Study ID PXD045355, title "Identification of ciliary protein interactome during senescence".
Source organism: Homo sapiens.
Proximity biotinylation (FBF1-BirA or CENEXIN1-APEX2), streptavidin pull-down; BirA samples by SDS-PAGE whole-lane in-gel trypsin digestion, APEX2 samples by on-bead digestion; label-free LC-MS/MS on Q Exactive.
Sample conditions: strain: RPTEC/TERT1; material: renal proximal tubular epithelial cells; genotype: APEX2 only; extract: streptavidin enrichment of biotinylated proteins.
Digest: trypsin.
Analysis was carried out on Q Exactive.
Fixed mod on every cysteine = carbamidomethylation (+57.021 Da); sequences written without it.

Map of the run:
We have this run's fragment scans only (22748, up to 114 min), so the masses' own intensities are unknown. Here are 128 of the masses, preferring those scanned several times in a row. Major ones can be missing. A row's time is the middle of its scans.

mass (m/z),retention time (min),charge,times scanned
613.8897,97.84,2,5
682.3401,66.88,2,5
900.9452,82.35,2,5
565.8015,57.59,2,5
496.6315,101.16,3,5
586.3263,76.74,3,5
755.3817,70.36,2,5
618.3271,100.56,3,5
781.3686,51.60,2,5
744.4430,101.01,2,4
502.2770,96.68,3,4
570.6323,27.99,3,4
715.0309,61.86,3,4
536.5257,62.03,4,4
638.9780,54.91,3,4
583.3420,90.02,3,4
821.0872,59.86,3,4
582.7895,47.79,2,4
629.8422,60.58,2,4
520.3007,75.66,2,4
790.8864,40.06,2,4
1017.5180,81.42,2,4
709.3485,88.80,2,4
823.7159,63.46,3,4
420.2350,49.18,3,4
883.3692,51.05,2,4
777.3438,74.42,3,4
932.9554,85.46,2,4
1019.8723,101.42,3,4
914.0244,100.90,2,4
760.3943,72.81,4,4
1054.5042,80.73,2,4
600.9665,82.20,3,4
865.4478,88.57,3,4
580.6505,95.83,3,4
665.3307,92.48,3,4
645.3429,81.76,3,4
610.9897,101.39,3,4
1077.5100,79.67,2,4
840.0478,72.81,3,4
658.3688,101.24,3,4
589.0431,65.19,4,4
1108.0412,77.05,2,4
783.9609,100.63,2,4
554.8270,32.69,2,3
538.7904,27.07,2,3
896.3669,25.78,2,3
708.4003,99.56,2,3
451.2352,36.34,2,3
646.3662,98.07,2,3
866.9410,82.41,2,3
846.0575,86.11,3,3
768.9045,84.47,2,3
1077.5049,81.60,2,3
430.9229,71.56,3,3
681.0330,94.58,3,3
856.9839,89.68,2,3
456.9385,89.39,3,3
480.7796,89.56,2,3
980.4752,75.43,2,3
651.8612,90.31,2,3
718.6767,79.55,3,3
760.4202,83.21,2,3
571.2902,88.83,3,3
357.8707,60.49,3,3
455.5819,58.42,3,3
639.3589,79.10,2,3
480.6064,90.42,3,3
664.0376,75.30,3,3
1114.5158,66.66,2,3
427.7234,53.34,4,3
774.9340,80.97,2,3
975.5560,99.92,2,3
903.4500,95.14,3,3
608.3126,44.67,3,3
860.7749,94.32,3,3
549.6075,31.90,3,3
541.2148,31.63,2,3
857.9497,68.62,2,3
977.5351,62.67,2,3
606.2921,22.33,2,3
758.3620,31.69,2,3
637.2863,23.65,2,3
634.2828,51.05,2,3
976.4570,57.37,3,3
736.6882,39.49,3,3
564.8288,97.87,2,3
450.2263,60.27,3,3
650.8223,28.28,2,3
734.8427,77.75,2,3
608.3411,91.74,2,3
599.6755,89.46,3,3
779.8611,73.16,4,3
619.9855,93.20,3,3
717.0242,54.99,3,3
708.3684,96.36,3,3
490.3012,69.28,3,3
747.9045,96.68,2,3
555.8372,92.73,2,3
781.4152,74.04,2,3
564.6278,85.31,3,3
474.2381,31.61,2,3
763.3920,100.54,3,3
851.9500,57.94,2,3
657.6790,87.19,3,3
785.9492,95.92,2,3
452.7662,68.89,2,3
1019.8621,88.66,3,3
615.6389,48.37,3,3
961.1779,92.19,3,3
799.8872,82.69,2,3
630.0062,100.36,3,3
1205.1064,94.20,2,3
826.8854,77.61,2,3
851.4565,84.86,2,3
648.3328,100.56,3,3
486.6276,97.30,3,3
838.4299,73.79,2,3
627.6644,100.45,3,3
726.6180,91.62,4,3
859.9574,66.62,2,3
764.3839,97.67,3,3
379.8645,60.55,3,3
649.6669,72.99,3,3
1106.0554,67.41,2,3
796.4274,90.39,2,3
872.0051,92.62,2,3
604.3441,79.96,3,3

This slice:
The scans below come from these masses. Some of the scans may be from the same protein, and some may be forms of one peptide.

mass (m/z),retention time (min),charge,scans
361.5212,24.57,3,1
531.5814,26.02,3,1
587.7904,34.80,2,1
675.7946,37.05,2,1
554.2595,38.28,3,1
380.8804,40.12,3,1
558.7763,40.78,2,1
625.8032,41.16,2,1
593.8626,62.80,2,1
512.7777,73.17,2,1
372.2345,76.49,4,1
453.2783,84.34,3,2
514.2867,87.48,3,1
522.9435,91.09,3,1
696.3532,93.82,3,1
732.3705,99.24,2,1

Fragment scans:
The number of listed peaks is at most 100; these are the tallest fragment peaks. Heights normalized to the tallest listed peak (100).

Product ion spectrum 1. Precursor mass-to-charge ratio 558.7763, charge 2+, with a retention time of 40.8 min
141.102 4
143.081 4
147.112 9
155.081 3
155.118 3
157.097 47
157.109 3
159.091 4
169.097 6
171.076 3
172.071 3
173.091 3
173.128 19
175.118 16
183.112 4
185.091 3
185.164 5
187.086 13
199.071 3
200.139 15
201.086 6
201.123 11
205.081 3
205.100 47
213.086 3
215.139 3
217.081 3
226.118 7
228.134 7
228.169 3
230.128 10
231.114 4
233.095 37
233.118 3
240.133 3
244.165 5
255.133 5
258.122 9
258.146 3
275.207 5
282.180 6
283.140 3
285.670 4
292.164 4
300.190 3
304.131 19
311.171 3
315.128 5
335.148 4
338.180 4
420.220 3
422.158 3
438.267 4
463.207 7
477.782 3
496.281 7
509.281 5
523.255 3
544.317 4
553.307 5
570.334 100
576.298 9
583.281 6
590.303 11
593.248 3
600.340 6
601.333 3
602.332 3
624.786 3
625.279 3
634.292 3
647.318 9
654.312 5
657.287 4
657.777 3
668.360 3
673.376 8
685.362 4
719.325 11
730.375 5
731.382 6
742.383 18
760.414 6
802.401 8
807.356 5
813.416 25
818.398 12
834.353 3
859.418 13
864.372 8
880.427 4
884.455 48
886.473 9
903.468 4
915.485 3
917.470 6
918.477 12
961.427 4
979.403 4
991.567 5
Potential peptides:
* TMAAGDPANLR, probability 0.99
From: Protein DOP1B (DOP1B, Q9Y3R5)
Fragment matches: 175.118 (y1) | 570.334 (y5) | 285.670 (y5^2) | 685.362 (y6) | 742.383 (y7) | 813.416 (y8) | 884.455 (y9) | 233.095 (b2) | 304.131 (b3) | 157.109 (y1-H2O) | 553.307 (y5-NH3) | 205.100 (a2) | 283.140 (int. PAN) | 315.128 (int. AAGD)
Probable co-eluting peptide: VTVVDVNESR/2 at m/z 559.30, with 201.123 (b2) | 300.190 (b3) | 719.325 (y6) | 818.398 (y7) | 917.470 (y8)

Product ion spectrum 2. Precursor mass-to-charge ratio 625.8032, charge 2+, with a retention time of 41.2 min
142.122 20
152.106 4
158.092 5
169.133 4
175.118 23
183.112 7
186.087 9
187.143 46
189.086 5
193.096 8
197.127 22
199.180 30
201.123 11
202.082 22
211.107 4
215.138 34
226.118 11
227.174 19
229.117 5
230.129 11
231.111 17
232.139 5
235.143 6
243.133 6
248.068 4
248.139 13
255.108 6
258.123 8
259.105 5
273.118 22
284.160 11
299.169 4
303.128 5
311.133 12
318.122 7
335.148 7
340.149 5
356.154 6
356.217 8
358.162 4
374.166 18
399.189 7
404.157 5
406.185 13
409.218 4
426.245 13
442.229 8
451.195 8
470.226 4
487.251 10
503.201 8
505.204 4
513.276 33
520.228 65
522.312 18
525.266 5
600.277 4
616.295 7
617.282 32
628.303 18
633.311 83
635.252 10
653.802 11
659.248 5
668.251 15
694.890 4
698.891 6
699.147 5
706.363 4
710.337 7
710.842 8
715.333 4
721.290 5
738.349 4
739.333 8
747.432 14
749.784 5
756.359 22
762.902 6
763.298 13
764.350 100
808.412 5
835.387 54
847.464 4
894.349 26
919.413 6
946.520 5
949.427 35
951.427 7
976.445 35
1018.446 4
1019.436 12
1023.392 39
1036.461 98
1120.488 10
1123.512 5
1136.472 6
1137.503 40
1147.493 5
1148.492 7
Potential peptides:
* ITSNAMINACR, probability 0.99
From: Oxysterol-binding protein 1 (OSBP, P22059) (or a close relative)
Fragment matches: 175.118 (y1) | 335.148 (y2) | 406.185 (y3) | 520.228 (y4) | 633.311 (y5) | 764.350 (y6) | 835.387 (y7) | 949.427 (y8) | 1036.461 (y9) | 1137.503 (y10) | 215.138 (b2) | 487.251 (b5) | 158.092 (y1-NH3) | 318.122 (y2-NH3) | 503.201 (y4-NH3) | 374.166 (y6-NH3^2) | 1018.446 (y9-H2O) | 1019.436 (y9-NH3) | 1120.488 (y10-NH3) | 197.127 (b2-H2O) | 284.160 (b3-H2O) | 399.189 (b4-NH3) | 470.226 (b5-NH3) | 600.277 (b6-H2O) | 187.143 (a2) | 617.282 (precursor-NH3^2) | 186.087 (int. NA) | 189.086 (int. TS) | 202.082 (int. SN) | 255.108 (int. SNA-H2O) | 273.118 (int. SNA) | 299.169 (int. INA) | 303.128 (int. TSN) | 404.157 (int. SNAM)

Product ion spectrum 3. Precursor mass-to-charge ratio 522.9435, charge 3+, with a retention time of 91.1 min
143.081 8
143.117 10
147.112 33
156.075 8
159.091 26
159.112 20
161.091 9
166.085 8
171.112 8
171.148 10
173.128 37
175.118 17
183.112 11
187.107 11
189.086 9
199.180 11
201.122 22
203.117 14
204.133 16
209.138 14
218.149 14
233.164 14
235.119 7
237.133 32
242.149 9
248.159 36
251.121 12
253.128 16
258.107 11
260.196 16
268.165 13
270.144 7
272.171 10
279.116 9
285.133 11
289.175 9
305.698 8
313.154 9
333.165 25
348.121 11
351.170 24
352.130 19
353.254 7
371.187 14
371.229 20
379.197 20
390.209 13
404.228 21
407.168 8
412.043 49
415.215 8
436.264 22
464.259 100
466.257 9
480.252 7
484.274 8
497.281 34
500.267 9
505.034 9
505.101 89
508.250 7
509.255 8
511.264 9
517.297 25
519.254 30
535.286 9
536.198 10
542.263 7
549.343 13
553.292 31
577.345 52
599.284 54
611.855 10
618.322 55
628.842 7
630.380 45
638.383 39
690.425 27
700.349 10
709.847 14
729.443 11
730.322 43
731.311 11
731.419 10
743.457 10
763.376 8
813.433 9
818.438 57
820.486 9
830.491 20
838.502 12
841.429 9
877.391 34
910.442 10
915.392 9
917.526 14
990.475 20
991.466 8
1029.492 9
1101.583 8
Potential peptides:
* HVNILLFMGYMTK, probability 0.99
From: RAF proto-oncogene serine/threonine-protein kinase (RAF1, P04049)
Fragment matches: 147.112 (y1) | 248.159 (y2) | 379.197 (y3) | 542.263 (y4) | 599.284 (y5) | 730.322 (y6) | 877.391 (y7) | 990.475 (y8) | 237.133 (b2) | 464.259 (b4) | 577.345 (b5) | 289.175 (b5^2) | 690.425 (b6) | 333.165 (b3-H2O) | 209.138 (a2) | 436.264 (a4) | 352.130 (int. MGY)

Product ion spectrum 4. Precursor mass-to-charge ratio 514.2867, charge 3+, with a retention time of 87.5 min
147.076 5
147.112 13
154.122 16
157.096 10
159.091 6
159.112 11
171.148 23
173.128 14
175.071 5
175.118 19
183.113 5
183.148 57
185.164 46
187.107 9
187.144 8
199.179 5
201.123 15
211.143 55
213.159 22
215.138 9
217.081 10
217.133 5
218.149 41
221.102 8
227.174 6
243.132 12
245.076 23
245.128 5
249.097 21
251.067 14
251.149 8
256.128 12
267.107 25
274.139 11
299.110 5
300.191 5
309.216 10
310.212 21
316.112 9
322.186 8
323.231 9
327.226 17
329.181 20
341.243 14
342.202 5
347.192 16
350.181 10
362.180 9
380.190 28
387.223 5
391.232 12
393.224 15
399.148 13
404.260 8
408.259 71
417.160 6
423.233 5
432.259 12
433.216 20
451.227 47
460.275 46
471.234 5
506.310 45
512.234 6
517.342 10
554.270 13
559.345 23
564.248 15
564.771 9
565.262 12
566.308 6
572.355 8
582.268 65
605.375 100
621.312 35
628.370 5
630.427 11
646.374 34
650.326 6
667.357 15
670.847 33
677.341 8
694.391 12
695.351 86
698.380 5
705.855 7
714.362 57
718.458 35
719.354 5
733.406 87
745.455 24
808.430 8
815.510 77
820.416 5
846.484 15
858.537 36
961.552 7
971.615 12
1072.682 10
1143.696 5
Potential peptides:
* EHLAMLLSSVLEAK, probability 0.90
Fragment matches: 147.112 (y1) | 218.149 (y2) | 347.192 (y3) | 460.275 (y4) | 559.345 (y5) | 646.374 (y6) | 733.406 (y7) | 846.484 (y8) | 267.107 (b2) | 380.190 (b3) | 451.227 (b4) | 582.268 (b5) | 695.351 (b6) | 808.430 (b7) | 201.123 (y2-NH3) | 329.181 (y3-H2O) | 249.097 (b2-H2O) | 362.180 (b3-H2O) | 433.216 (b4-H2O) | 677.341 (b6-H2O) | 423.233 (a4) | 554.270 (a5) | 667.357 (a6) | 256.128 (int. SSV-H2O) | 274.139 (int. SSV) | 300.191 (int. SVL) | 322.186 (int. HLA) | 342.202 (int. VLE) | 387.223 (int. LSSV)

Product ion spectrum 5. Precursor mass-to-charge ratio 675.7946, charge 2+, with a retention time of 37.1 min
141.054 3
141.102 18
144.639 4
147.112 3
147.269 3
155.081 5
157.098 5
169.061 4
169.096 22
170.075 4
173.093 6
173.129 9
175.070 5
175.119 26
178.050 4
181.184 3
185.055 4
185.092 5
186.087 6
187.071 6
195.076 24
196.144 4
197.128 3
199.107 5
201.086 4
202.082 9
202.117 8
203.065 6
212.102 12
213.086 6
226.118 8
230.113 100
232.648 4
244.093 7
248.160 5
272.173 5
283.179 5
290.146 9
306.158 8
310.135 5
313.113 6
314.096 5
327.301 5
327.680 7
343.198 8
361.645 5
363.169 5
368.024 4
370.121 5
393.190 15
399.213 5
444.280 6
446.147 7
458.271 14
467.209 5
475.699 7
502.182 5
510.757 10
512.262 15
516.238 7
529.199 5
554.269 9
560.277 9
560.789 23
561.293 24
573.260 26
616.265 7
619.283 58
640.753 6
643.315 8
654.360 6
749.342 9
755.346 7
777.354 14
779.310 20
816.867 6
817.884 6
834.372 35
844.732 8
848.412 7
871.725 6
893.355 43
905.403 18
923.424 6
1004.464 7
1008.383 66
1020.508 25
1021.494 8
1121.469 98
Potential peptides:
* TQLDNCPESMR, probability 0.99
From: Pleckstrin homology-like domain family B member 2 (PHLDB2, Q86SQ0)
Fragment matches: 175.119 (y1) | 306.158 (y2) | 393.190 (y3) | 619.283 (y5) | 779.310 (y6) | 893.355 (y7) | 1008.383 (y8) | 1121.469 (y9) | 230.113 (b2) | 343.198 (b3) | 616.265 (y10-H2O^2) | 212.102 (b2-H2O) | 213.086 (b2-NH3) | 202.117 (a2)
Probable co-eluting peptide: DSQDAGGFGPEDR/2 at m/z 675.78, with 203.065 (b2) | 290.146 (y2) | 446.147 (b4) | 516.238 (y4) | 573.260 (y5) | 777.354 (y7) | 834.372 (y8) | 905.403 (y9)

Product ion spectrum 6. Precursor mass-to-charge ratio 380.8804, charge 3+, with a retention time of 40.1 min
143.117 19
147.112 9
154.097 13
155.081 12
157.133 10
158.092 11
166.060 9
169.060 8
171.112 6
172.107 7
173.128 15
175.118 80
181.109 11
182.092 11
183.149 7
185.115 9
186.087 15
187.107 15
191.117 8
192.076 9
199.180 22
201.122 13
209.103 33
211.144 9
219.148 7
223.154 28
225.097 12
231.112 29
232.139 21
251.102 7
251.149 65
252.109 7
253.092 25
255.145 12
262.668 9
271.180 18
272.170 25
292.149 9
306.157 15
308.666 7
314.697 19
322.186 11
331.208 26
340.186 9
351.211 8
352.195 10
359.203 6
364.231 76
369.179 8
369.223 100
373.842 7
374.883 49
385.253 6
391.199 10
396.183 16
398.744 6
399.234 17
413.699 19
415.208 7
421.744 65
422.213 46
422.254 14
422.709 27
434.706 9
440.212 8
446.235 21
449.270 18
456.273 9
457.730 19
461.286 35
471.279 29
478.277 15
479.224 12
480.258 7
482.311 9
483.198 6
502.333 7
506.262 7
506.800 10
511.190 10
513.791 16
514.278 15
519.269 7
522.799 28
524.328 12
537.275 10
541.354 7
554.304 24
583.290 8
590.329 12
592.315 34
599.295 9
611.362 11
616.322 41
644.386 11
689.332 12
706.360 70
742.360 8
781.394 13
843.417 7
Potential peptides:
* ILAHNNFVGR, probability 0.99
From: Insulin-like growth factor 2 mRNA-binding protein 1 (IGF2BP1, Q9NZI8) (or a close relative)
Fragment matches: 175.118 (y1) | 232.139 (y2) | 331.208 (y3) | 478.277 (y4) | 592.315 (y5) | 706.360 (y6) | 843.417 (y7) | 422.213 (y7^2) | 457.730 (y8^2) | 514.278 (y9^2) | 158.092 (y1-NH3) | 689.332 (y6-NH3) | 413.699 (y7-NH3^2) | 199.180 (a2) | 322.186 (int. LAH)

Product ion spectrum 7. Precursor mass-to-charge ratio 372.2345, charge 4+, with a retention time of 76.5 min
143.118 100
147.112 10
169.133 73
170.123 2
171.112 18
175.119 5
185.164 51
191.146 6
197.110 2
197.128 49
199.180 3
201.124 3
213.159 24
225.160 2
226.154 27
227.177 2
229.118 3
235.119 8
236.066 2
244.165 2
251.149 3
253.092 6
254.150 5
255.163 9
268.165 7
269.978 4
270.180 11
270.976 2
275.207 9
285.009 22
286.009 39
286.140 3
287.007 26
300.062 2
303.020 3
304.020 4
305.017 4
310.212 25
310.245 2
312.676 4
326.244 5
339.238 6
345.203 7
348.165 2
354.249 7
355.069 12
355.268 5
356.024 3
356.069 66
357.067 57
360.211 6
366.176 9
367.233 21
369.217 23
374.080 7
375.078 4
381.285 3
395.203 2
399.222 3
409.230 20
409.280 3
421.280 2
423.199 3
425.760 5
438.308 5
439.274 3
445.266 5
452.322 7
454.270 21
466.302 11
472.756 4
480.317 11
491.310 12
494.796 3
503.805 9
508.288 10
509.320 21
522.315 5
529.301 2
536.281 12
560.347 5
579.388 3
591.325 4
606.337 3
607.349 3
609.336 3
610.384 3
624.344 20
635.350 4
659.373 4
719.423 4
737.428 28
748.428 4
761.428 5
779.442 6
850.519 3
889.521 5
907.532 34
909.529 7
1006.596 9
Potential peptides:
* GIPVLVGLLDHPKK, probability 0.99
From: Catenin delta-1 (CTNND1, O60716)
Fragment matches: 147.112 (y1) | 275.207 (y2) | 509.320 (y4) | 255.163 (y4^2) | 624.344 (y5) | 312.676 (y5^2) | 737.428 (y6) | 369.217 (y6^2) | 850.519 (y7) | 425.760 (y7^2) | 907.532 (y8) | 454.270 (y8^2) | 1006.596 (y9) | 503.805 (y9^2) | 560.347 (y10^2) | 439.274 (y12^3) | 171.112 (b2) | 268.165 (b3) | 367.233 (b4) | 480.317 (b5) | 579.388 (b6) | 354.249 (y3-H2O) | 491.310 (y4-H2O) | 606.337 (y5-H2O) | 719.423 (y6-H2O) | 360.211 (y6-H2O^2) | 889.521 (y8-H2O) | 445.266 (y8-H2O^2) | 494.796 (y9-H2O^2) | 143.118 (a2) | 339.238 (a4) | 452.322 (a5) | 270.180 (int. LVG) | 310.212 (int. IPV) | 366.176 (int. LDH) | 399.222 (int. GLLD) | 409.280 (int. PVLV) | 466.302 (int. PVLVG)

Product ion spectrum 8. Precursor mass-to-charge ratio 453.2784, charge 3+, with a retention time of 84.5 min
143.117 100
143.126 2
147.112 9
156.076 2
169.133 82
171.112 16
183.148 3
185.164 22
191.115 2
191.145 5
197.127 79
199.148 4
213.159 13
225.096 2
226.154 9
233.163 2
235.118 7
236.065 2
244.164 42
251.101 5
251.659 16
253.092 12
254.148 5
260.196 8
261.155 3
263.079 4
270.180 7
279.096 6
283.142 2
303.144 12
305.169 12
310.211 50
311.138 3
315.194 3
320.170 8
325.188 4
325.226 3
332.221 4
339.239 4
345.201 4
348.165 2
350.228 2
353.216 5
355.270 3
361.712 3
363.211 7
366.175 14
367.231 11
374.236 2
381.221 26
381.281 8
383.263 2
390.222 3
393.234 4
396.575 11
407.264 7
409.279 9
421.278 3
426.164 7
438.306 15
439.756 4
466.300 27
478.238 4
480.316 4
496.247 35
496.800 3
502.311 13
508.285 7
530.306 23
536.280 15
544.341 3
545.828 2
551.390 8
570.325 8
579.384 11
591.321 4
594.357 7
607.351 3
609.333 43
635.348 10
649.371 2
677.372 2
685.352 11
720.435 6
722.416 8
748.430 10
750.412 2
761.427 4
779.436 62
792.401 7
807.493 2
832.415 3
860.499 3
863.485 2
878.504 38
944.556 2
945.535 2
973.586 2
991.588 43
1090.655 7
Relative to scan 7, the neutral mass is about 128.10 Da lighter. The peaks in common include scan 7's b2, b4, b5, b6 and y1. Moved by the same mass, divided by the ion's charge: that scan's y4 to 381.221 (y3 here), y4^2 to 191.115 (y3^2 here), y5 to 496.247 (y4 here), y6 to 609.333 (y5 here), y6^2 to 305.169 (y5^2 here).
Potential peptides:
* GIPVLVGLLDHPK, probability 0.99
From: Catenin delta-1 (CTNND1, O60716)
Fragment matches: 147.112 (y1) | 244.164 (y2) | 381.221 (y3) | 191.115 (y3^2) | 496.247 (y4) | 609.333 (y5) | 305.169 (y5^2) | 722.416 (y6) | 361.712 (y6^2) | 779.436 (y7) | 390.222 (y7^2) | 878.504 (y8) | 439.756 (y8^2) | 991.588 (y9) | 1090.655 (y10) | 545.828 (y10^2) | 594.357 (y11^2) | 396.575 (y11^3) | 171.112 (b2) | 367.231 (b4) | 480.316 (b5) | 579.384 (b6) | 226.154 (y2-H2O) | 363.211 (y3-H2O) | 478.238 (y4-H2O) | 591.321 (y5-H2O) | 761.427 (y7-H2O) | 860.499 (y8-H2O) | 973.586 (y9-H2O) | 143.117 (a2) | 339.239 (a4) | 551.390 (a6) | 169.133 (int. PV-CO) | 185.164 (int. VL-CO) | 197.127 (int. PV) | 213.159 (int. VL) | 225.096 (int. DH-CO) | 235.118 (int. HP) | 253.092 (int. DH) | 270.180 (int. LVG) | 310.211 (int. IPV) | 366.175 (int. LDH) | 383.263 (int. LVGL) | 409.279 (int. PVLV) | 466.300 (int. PVLVG)

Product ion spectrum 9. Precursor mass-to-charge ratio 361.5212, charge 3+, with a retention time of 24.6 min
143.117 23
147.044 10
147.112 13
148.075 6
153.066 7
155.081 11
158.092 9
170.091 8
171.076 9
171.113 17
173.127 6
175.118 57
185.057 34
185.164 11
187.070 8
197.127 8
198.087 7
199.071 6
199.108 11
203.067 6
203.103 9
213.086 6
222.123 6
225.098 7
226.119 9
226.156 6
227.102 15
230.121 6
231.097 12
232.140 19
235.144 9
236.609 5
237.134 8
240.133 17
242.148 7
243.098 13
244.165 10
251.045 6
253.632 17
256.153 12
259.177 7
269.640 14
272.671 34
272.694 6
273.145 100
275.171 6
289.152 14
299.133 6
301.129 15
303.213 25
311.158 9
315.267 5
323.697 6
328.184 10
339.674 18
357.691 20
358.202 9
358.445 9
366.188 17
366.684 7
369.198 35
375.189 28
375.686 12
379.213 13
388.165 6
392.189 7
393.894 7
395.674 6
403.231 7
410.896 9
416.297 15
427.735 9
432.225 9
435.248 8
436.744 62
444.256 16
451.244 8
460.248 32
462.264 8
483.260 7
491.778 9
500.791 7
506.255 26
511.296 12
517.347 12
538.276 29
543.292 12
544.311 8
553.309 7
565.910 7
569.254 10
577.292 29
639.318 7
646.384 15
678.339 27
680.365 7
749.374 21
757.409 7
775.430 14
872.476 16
Potential peptides:
* YGLATAHHGR, probability 0.99
From: Protein DOP1B (DOP1B, Q9Y3R5)
Fragment matches: 175.118 (y1) | 232.140 (y2) | 369.198 (y3) | 253.632 (y4^2) | 289.152 (y5^2) | 678.339 (y6) | 339.674 (y6^2) | 749.374 (y7) | 375.189 (y7^2) | 460.248 (y9^2) | 506.255 (b5) | 577.292 (b6) | 158.092 (y1-NH3) | 366.188 (y7-H2O^2) | 366.684 (y7-NH3^2) | 451.244 (y9-H2O^2) | 242.148 (int. GLA)

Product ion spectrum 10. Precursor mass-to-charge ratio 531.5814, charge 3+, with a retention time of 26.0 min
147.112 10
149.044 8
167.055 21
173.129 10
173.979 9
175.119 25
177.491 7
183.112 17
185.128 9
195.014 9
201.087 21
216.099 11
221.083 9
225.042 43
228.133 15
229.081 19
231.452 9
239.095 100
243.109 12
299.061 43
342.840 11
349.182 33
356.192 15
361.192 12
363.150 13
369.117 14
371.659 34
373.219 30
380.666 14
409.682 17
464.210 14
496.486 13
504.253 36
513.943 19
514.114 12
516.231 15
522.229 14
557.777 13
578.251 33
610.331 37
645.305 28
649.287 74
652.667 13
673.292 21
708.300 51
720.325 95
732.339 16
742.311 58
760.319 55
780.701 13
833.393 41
Potential peptides:
* DRDGTQSLAANDSSR, probability 0.99
From: Protein DOP1B (DOP1B, Q9Y3R5)
Fragment matches: 175.119 (y1) | 349.182 (y3) | 464.210 (y4) | 578.251 (y5) | 649.287 (y6) | 720.325 (y7) | 673.292 (b6) | 760.319 (b7) | 380.666 (b7^2) | 742.311 (b7-H2O) | 371.659 (b7-H2O^2)

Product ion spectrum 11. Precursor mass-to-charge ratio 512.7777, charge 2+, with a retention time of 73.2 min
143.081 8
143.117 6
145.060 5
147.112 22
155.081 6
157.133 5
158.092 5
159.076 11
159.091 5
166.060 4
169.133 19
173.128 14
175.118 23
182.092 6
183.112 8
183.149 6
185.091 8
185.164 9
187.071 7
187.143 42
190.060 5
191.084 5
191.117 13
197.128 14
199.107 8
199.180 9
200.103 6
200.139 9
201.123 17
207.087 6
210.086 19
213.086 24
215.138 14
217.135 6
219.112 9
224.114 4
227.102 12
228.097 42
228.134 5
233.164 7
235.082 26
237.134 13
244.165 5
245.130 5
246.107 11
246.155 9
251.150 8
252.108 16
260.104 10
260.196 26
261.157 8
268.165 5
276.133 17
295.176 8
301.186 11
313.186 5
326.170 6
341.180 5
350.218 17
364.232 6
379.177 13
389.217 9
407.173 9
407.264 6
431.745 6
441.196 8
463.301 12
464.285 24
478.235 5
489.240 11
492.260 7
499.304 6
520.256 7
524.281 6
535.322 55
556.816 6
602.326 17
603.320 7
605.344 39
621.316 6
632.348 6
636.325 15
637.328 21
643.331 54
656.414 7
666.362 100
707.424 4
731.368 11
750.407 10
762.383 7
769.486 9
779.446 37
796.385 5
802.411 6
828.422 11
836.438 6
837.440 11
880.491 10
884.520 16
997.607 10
Potential peptides:
* GSTLMAGFLK, probability 0.99
From: Sodium/myo-inositol cotransporter (SLC5A3, P53794)
Fragment matches: 147.112 (y1) | 260.196 (y2) | 407.264 (y3) | 464.285 (y4) | 535.322 (y5) | 268.165 (y5^2) | 666.362 (y6) | 779.446 (y7) | 880.491 (y8) | 145.060 (b2) | 246.107 (b3) | 431.745 (y8-H2O^2) | 228.097 (b3-H2O) | 341.180 (b4-H2O) | 260.104 (int. MAG) | 276.133 (int. AGF) | 389.217 (int. AGFL) | 407.173 (int. MAGF)

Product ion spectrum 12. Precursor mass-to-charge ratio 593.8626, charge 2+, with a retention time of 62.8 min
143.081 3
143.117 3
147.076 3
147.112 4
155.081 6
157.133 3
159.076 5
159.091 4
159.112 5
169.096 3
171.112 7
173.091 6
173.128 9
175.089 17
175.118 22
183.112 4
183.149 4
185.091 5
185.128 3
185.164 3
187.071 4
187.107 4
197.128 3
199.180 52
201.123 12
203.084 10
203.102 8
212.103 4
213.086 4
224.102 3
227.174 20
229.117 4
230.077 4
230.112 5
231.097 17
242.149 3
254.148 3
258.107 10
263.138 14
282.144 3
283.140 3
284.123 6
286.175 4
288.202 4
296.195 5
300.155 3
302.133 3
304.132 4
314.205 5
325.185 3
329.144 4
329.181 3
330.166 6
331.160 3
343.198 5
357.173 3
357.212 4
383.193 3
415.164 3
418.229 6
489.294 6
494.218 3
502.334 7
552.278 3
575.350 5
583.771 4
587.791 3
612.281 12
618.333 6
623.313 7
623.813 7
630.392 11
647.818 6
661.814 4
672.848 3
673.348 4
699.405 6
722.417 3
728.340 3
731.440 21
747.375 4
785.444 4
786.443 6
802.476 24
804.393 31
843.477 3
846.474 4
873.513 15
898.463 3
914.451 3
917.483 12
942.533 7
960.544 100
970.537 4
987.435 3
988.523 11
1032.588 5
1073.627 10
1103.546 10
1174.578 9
Potential peptides:
* ILSAATQTLLR, probability 0.99
From: Protein DOP1B (DOP1B, Q9Y3R5)
Fragment matches: 175.118 (y1) | 288.202 (y2) | 502.334 (y4) | 630.392 (y5) | 731.440 (y6) | 802.476 (y7) | 873.513 (y8) | 960.544 (y9) | 1073.627 (y10) | 227.174 (b2) | 314.205 (b3) | 785.444 (y7-NH3) | 942.533 (y9-H2O) | 296.195 (b3-H2O) | 199.180 (a2) | 143.081 (int. AA) | 155.081 (int. AT-H2O) | 159.076 (int. SA) | 173.091 (int. AT) | 173.128 (int. LS-CO) | 183.112 (int. LS-H2O) | 201.123 (int. LS) | 212.103 (int. TQ-H2O) | 230.112 (int. TQ) | 325.185 (int. QTL-H2O) | 331.160 (int. TQT) | 343.198 (int. QTL)

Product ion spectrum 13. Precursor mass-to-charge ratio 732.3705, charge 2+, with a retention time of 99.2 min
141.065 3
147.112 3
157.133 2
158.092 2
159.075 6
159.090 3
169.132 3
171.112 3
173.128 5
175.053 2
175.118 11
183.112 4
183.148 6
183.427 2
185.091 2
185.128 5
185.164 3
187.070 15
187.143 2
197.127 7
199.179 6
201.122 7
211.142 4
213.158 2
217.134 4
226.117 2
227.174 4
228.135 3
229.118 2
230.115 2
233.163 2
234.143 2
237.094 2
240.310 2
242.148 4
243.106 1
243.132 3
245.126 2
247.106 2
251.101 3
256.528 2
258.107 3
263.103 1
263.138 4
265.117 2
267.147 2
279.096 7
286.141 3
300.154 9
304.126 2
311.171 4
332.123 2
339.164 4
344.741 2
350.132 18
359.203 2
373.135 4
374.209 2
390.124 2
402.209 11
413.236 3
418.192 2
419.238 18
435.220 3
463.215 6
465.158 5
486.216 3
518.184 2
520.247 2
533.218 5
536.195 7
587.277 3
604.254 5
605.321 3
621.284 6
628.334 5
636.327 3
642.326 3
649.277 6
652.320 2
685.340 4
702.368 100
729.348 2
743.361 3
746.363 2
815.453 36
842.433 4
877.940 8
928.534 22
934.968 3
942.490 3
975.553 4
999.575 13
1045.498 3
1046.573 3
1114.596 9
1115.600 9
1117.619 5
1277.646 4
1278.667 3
Potential peptides:
* GEYDALLPWPFR, probability 0.99
From: TNF receptor-associated factor 1 (TRAF1, Q13077)
Fragment matches: 175.118 (y1) | 419.238 (y3) | 605.321 (y4) | 702.368 (y5) | 815.453 (y6) | 928.534 (y7) | 999.575 (y8) | 1114.596 (y9) | 1277.646 (y10) | 187.070 (b2) | 350.132 (b3) | 465.158 (b4) | 536.195 (b5) | 649.277 (b6) | 1045.498 (b9) | 158.092 (y1-NH3) | 402.209 (y3-NH3) | 685.340 (y5-NH3) | 332.123 (b3-H2O) | 518.184 (b5-H2O) | 159.075 (a2) | 621.284 (a6) | 157.133 (int. AL-CO) | 183.148 (int. LP-CO) | 185.128 (int. AL) | 199.179 (int. LL-CO) | 211.142 (int. LP) | 217.134 (int. PF-CO) | 227.174 (int. LL) | 245.126 (int. PF) | 251.101 (int. YD-CO) | 279.096 (int. YD) | 300.154 (int. DAL) | 413.236 (int. DALL) | 463.215 (int. YDAL) | 159.090 (immonium W) | 1115.600 (y9 13C)

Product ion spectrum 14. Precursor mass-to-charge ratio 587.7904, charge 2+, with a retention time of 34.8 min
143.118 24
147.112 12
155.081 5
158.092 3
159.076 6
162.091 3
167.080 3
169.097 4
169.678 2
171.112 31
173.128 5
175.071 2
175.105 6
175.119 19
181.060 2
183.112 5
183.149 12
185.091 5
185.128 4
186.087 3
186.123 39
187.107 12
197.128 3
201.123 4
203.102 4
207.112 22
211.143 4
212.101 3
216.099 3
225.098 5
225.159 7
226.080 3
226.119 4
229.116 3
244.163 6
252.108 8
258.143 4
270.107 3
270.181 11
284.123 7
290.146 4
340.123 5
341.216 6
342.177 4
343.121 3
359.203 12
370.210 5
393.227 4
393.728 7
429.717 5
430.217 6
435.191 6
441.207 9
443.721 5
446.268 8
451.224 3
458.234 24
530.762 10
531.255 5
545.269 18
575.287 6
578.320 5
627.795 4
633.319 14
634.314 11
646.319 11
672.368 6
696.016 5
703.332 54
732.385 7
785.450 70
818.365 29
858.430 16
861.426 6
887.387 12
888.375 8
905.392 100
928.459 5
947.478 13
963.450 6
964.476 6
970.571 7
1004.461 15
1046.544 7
Potential peptides:
* GLVSDGTSPGER, probability 0.99
From: SH2B adapter protein 1 (SH2B1, Q9NRF2)
Fragment matches: 175.119 (y1) | 458.234 (y4) | 545.269 (y5) | 646.319 (y6) | 703.332 (y7) | 818.365 (y8) | 905.392 (y9) | 1004.461 (y10) | 171.112 (b2) | 270.181 (b3) | 158.092 (y1-NH3) | 441.207 (y4-NH3) | 887.387 (y9-H2O) | 888.375 (y9-NH3) | 143.118 (a2) | 155.081 (int. PG) | 159.076 (int. GT) | 167.080 (int. SP-H2O) | 169.097 (int. VS-H2O) | 185.091 (int. SP) | 187.107 (int. VS) | 284.123 (int. PGE)

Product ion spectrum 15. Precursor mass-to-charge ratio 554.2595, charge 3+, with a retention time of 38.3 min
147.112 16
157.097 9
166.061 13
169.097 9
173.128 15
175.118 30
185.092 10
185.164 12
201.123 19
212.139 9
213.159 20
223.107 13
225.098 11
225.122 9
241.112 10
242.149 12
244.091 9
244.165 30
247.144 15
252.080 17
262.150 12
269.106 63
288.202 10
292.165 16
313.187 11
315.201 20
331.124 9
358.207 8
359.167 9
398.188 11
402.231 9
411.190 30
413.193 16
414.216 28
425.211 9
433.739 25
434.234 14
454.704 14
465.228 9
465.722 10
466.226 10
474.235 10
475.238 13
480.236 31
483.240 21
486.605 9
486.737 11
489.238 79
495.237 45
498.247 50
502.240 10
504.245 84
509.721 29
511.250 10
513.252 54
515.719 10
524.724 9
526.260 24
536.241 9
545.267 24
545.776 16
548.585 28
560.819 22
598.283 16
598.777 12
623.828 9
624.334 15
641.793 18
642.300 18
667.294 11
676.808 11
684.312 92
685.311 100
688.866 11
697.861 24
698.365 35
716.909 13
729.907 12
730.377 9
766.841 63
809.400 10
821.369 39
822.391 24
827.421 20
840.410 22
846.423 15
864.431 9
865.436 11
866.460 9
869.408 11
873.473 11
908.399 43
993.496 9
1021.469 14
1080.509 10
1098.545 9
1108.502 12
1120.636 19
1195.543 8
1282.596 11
Potential peptides:
* KYSSSSLSHMGAYSR, probability 0.90
From: Pleckstrin homology-like domain family B member 2 (PHLDB2, Q86SQ0)
Fragment matches: 175.118 (y1) | 262.150 (y2) | 425.211 (y3) | 684.312 (y6) | 821.369 (y7) | 411.190 (y7^2) | 908.399 (y8) | 454.704 (y8^2) | 1021.469 (y9) | 511.250 (y9^2) | 1195.543 (y11) | 598.283 (y11^2) | 1282.596 (y12) | 641.793 (y12^2) | 685.311 (y13^2) | 766.841 (y14^2) | 292.165 (b2) | 466.226 (b4) | 840.410 (b8) | 489.238 (b9^2) | 1108.502 (b10) | 667.294 (y6-NH3) | 502.240 (y9-H2O^2) | 676.808 (y13-NH3^2) | 536.241 (b5-NH3) | 822.391 (b8-H2O) | 480.236 (b9-H2O^2) | 1080.509 (a10) | 548.585 (precursor-NH3^3) | 642.300 (y12^2 13C)

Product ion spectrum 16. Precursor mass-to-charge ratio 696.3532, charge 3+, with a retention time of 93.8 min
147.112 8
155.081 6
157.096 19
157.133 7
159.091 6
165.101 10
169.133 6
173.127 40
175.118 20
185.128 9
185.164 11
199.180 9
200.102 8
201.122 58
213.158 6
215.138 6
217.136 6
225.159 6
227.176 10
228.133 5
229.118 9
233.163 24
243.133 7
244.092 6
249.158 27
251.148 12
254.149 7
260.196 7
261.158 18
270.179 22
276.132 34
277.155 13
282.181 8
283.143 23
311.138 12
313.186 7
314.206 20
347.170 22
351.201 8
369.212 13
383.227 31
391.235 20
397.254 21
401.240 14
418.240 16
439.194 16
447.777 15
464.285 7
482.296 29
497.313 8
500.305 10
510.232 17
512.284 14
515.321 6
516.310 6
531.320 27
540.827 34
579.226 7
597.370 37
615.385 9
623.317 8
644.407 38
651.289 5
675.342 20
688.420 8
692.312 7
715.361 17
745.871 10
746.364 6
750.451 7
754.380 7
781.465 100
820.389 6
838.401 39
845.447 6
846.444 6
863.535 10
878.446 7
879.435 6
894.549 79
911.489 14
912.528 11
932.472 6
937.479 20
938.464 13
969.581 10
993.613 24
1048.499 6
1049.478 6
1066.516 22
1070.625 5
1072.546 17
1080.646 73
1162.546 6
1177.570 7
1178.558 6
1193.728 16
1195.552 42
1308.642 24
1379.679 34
Potential peptides:
* GVIYFQAIEEVYYDHLK, probability 0.99
From: Pleckstrin homology-like domain family B member 2 (PHLDB2, Q86SQ0)
Fragment matches: 147.112 (y1) | 260.196 (y2) | 397.254 (y3) | 512.284 (y4) | 675.342 (y5) | 838.401 (y6) | 937.479 (y7) | 1066.516 (y8) | 1195.552 (y9) | 1308.642 (y10) | 1379.679 (y11) | 754.380 (y12^2) | 157.096 (b2) | 270.179 (b3) | 820.389 (y6-H2O) | 1048.499 (y8-H2O) | 1049.478 (y8-NH3) | 313.186 (int. QAI) | 347.170 (int. FQA) | 439.194 (int. YFQ) | 510.232 (int. YFQA)

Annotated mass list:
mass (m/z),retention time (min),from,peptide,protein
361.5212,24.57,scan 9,YGLATAHHGR,DOP1B
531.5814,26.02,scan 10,DRDGTQSLAANDSSR,DOP1B
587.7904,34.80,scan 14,GLVSDGTSPGER,SH2B1
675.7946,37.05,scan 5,TQLDNCPESMR,PHLDB2
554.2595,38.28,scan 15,KYSSSSLSHMGAYSR,PHLDB2
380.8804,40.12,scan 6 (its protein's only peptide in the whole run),ILAHNNFVGR,IGF2BP1 (or a close relative) (rests on one peptide)
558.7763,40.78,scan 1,TMAAGDPANLR,DOP1B
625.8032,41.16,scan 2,ITSNAMINACR,OSBP (or a close relative)
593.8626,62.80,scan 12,ILSAATQTLLR,DOP1B
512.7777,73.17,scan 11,GSTLMAGFLK,SLC5A3
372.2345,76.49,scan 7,GIPVLVGLLDHPKK,CTNND1
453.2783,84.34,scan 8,GIPVLVGLLDHPK,CTNND1
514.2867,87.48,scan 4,EHLAMLLSSVLEAK,-
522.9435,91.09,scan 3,HVNILLFMGYMTK,RAF1
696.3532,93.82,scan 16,GVIYFQAIEEVYYDHLK,PHLDB2
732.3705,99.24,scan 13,GEYDALLPWPFR,TRAF1

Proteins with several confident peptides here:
- Scans 1, 9, 10 and 12: 4 peptides of Protein DOP1B (DOP1B, Q9Y3R5). These scans cover residues 277-287, 664-678, 1402-1411 and 1604-1614 of its 2298 residues.
- Scans 5, 15 and 16: 3 peptides of Pleckstrin homology-like domain family B member 2 (PHLDB2, Q86SQ0). These scans cover residues 240-254, 691-701 and 1187-1203 of its 1253 residues.
- Scans 7 and 8: 2 peptides of Catenin delta-1 (CTNND1, O60716). These scans cover residues 409-422 of its 968 residues.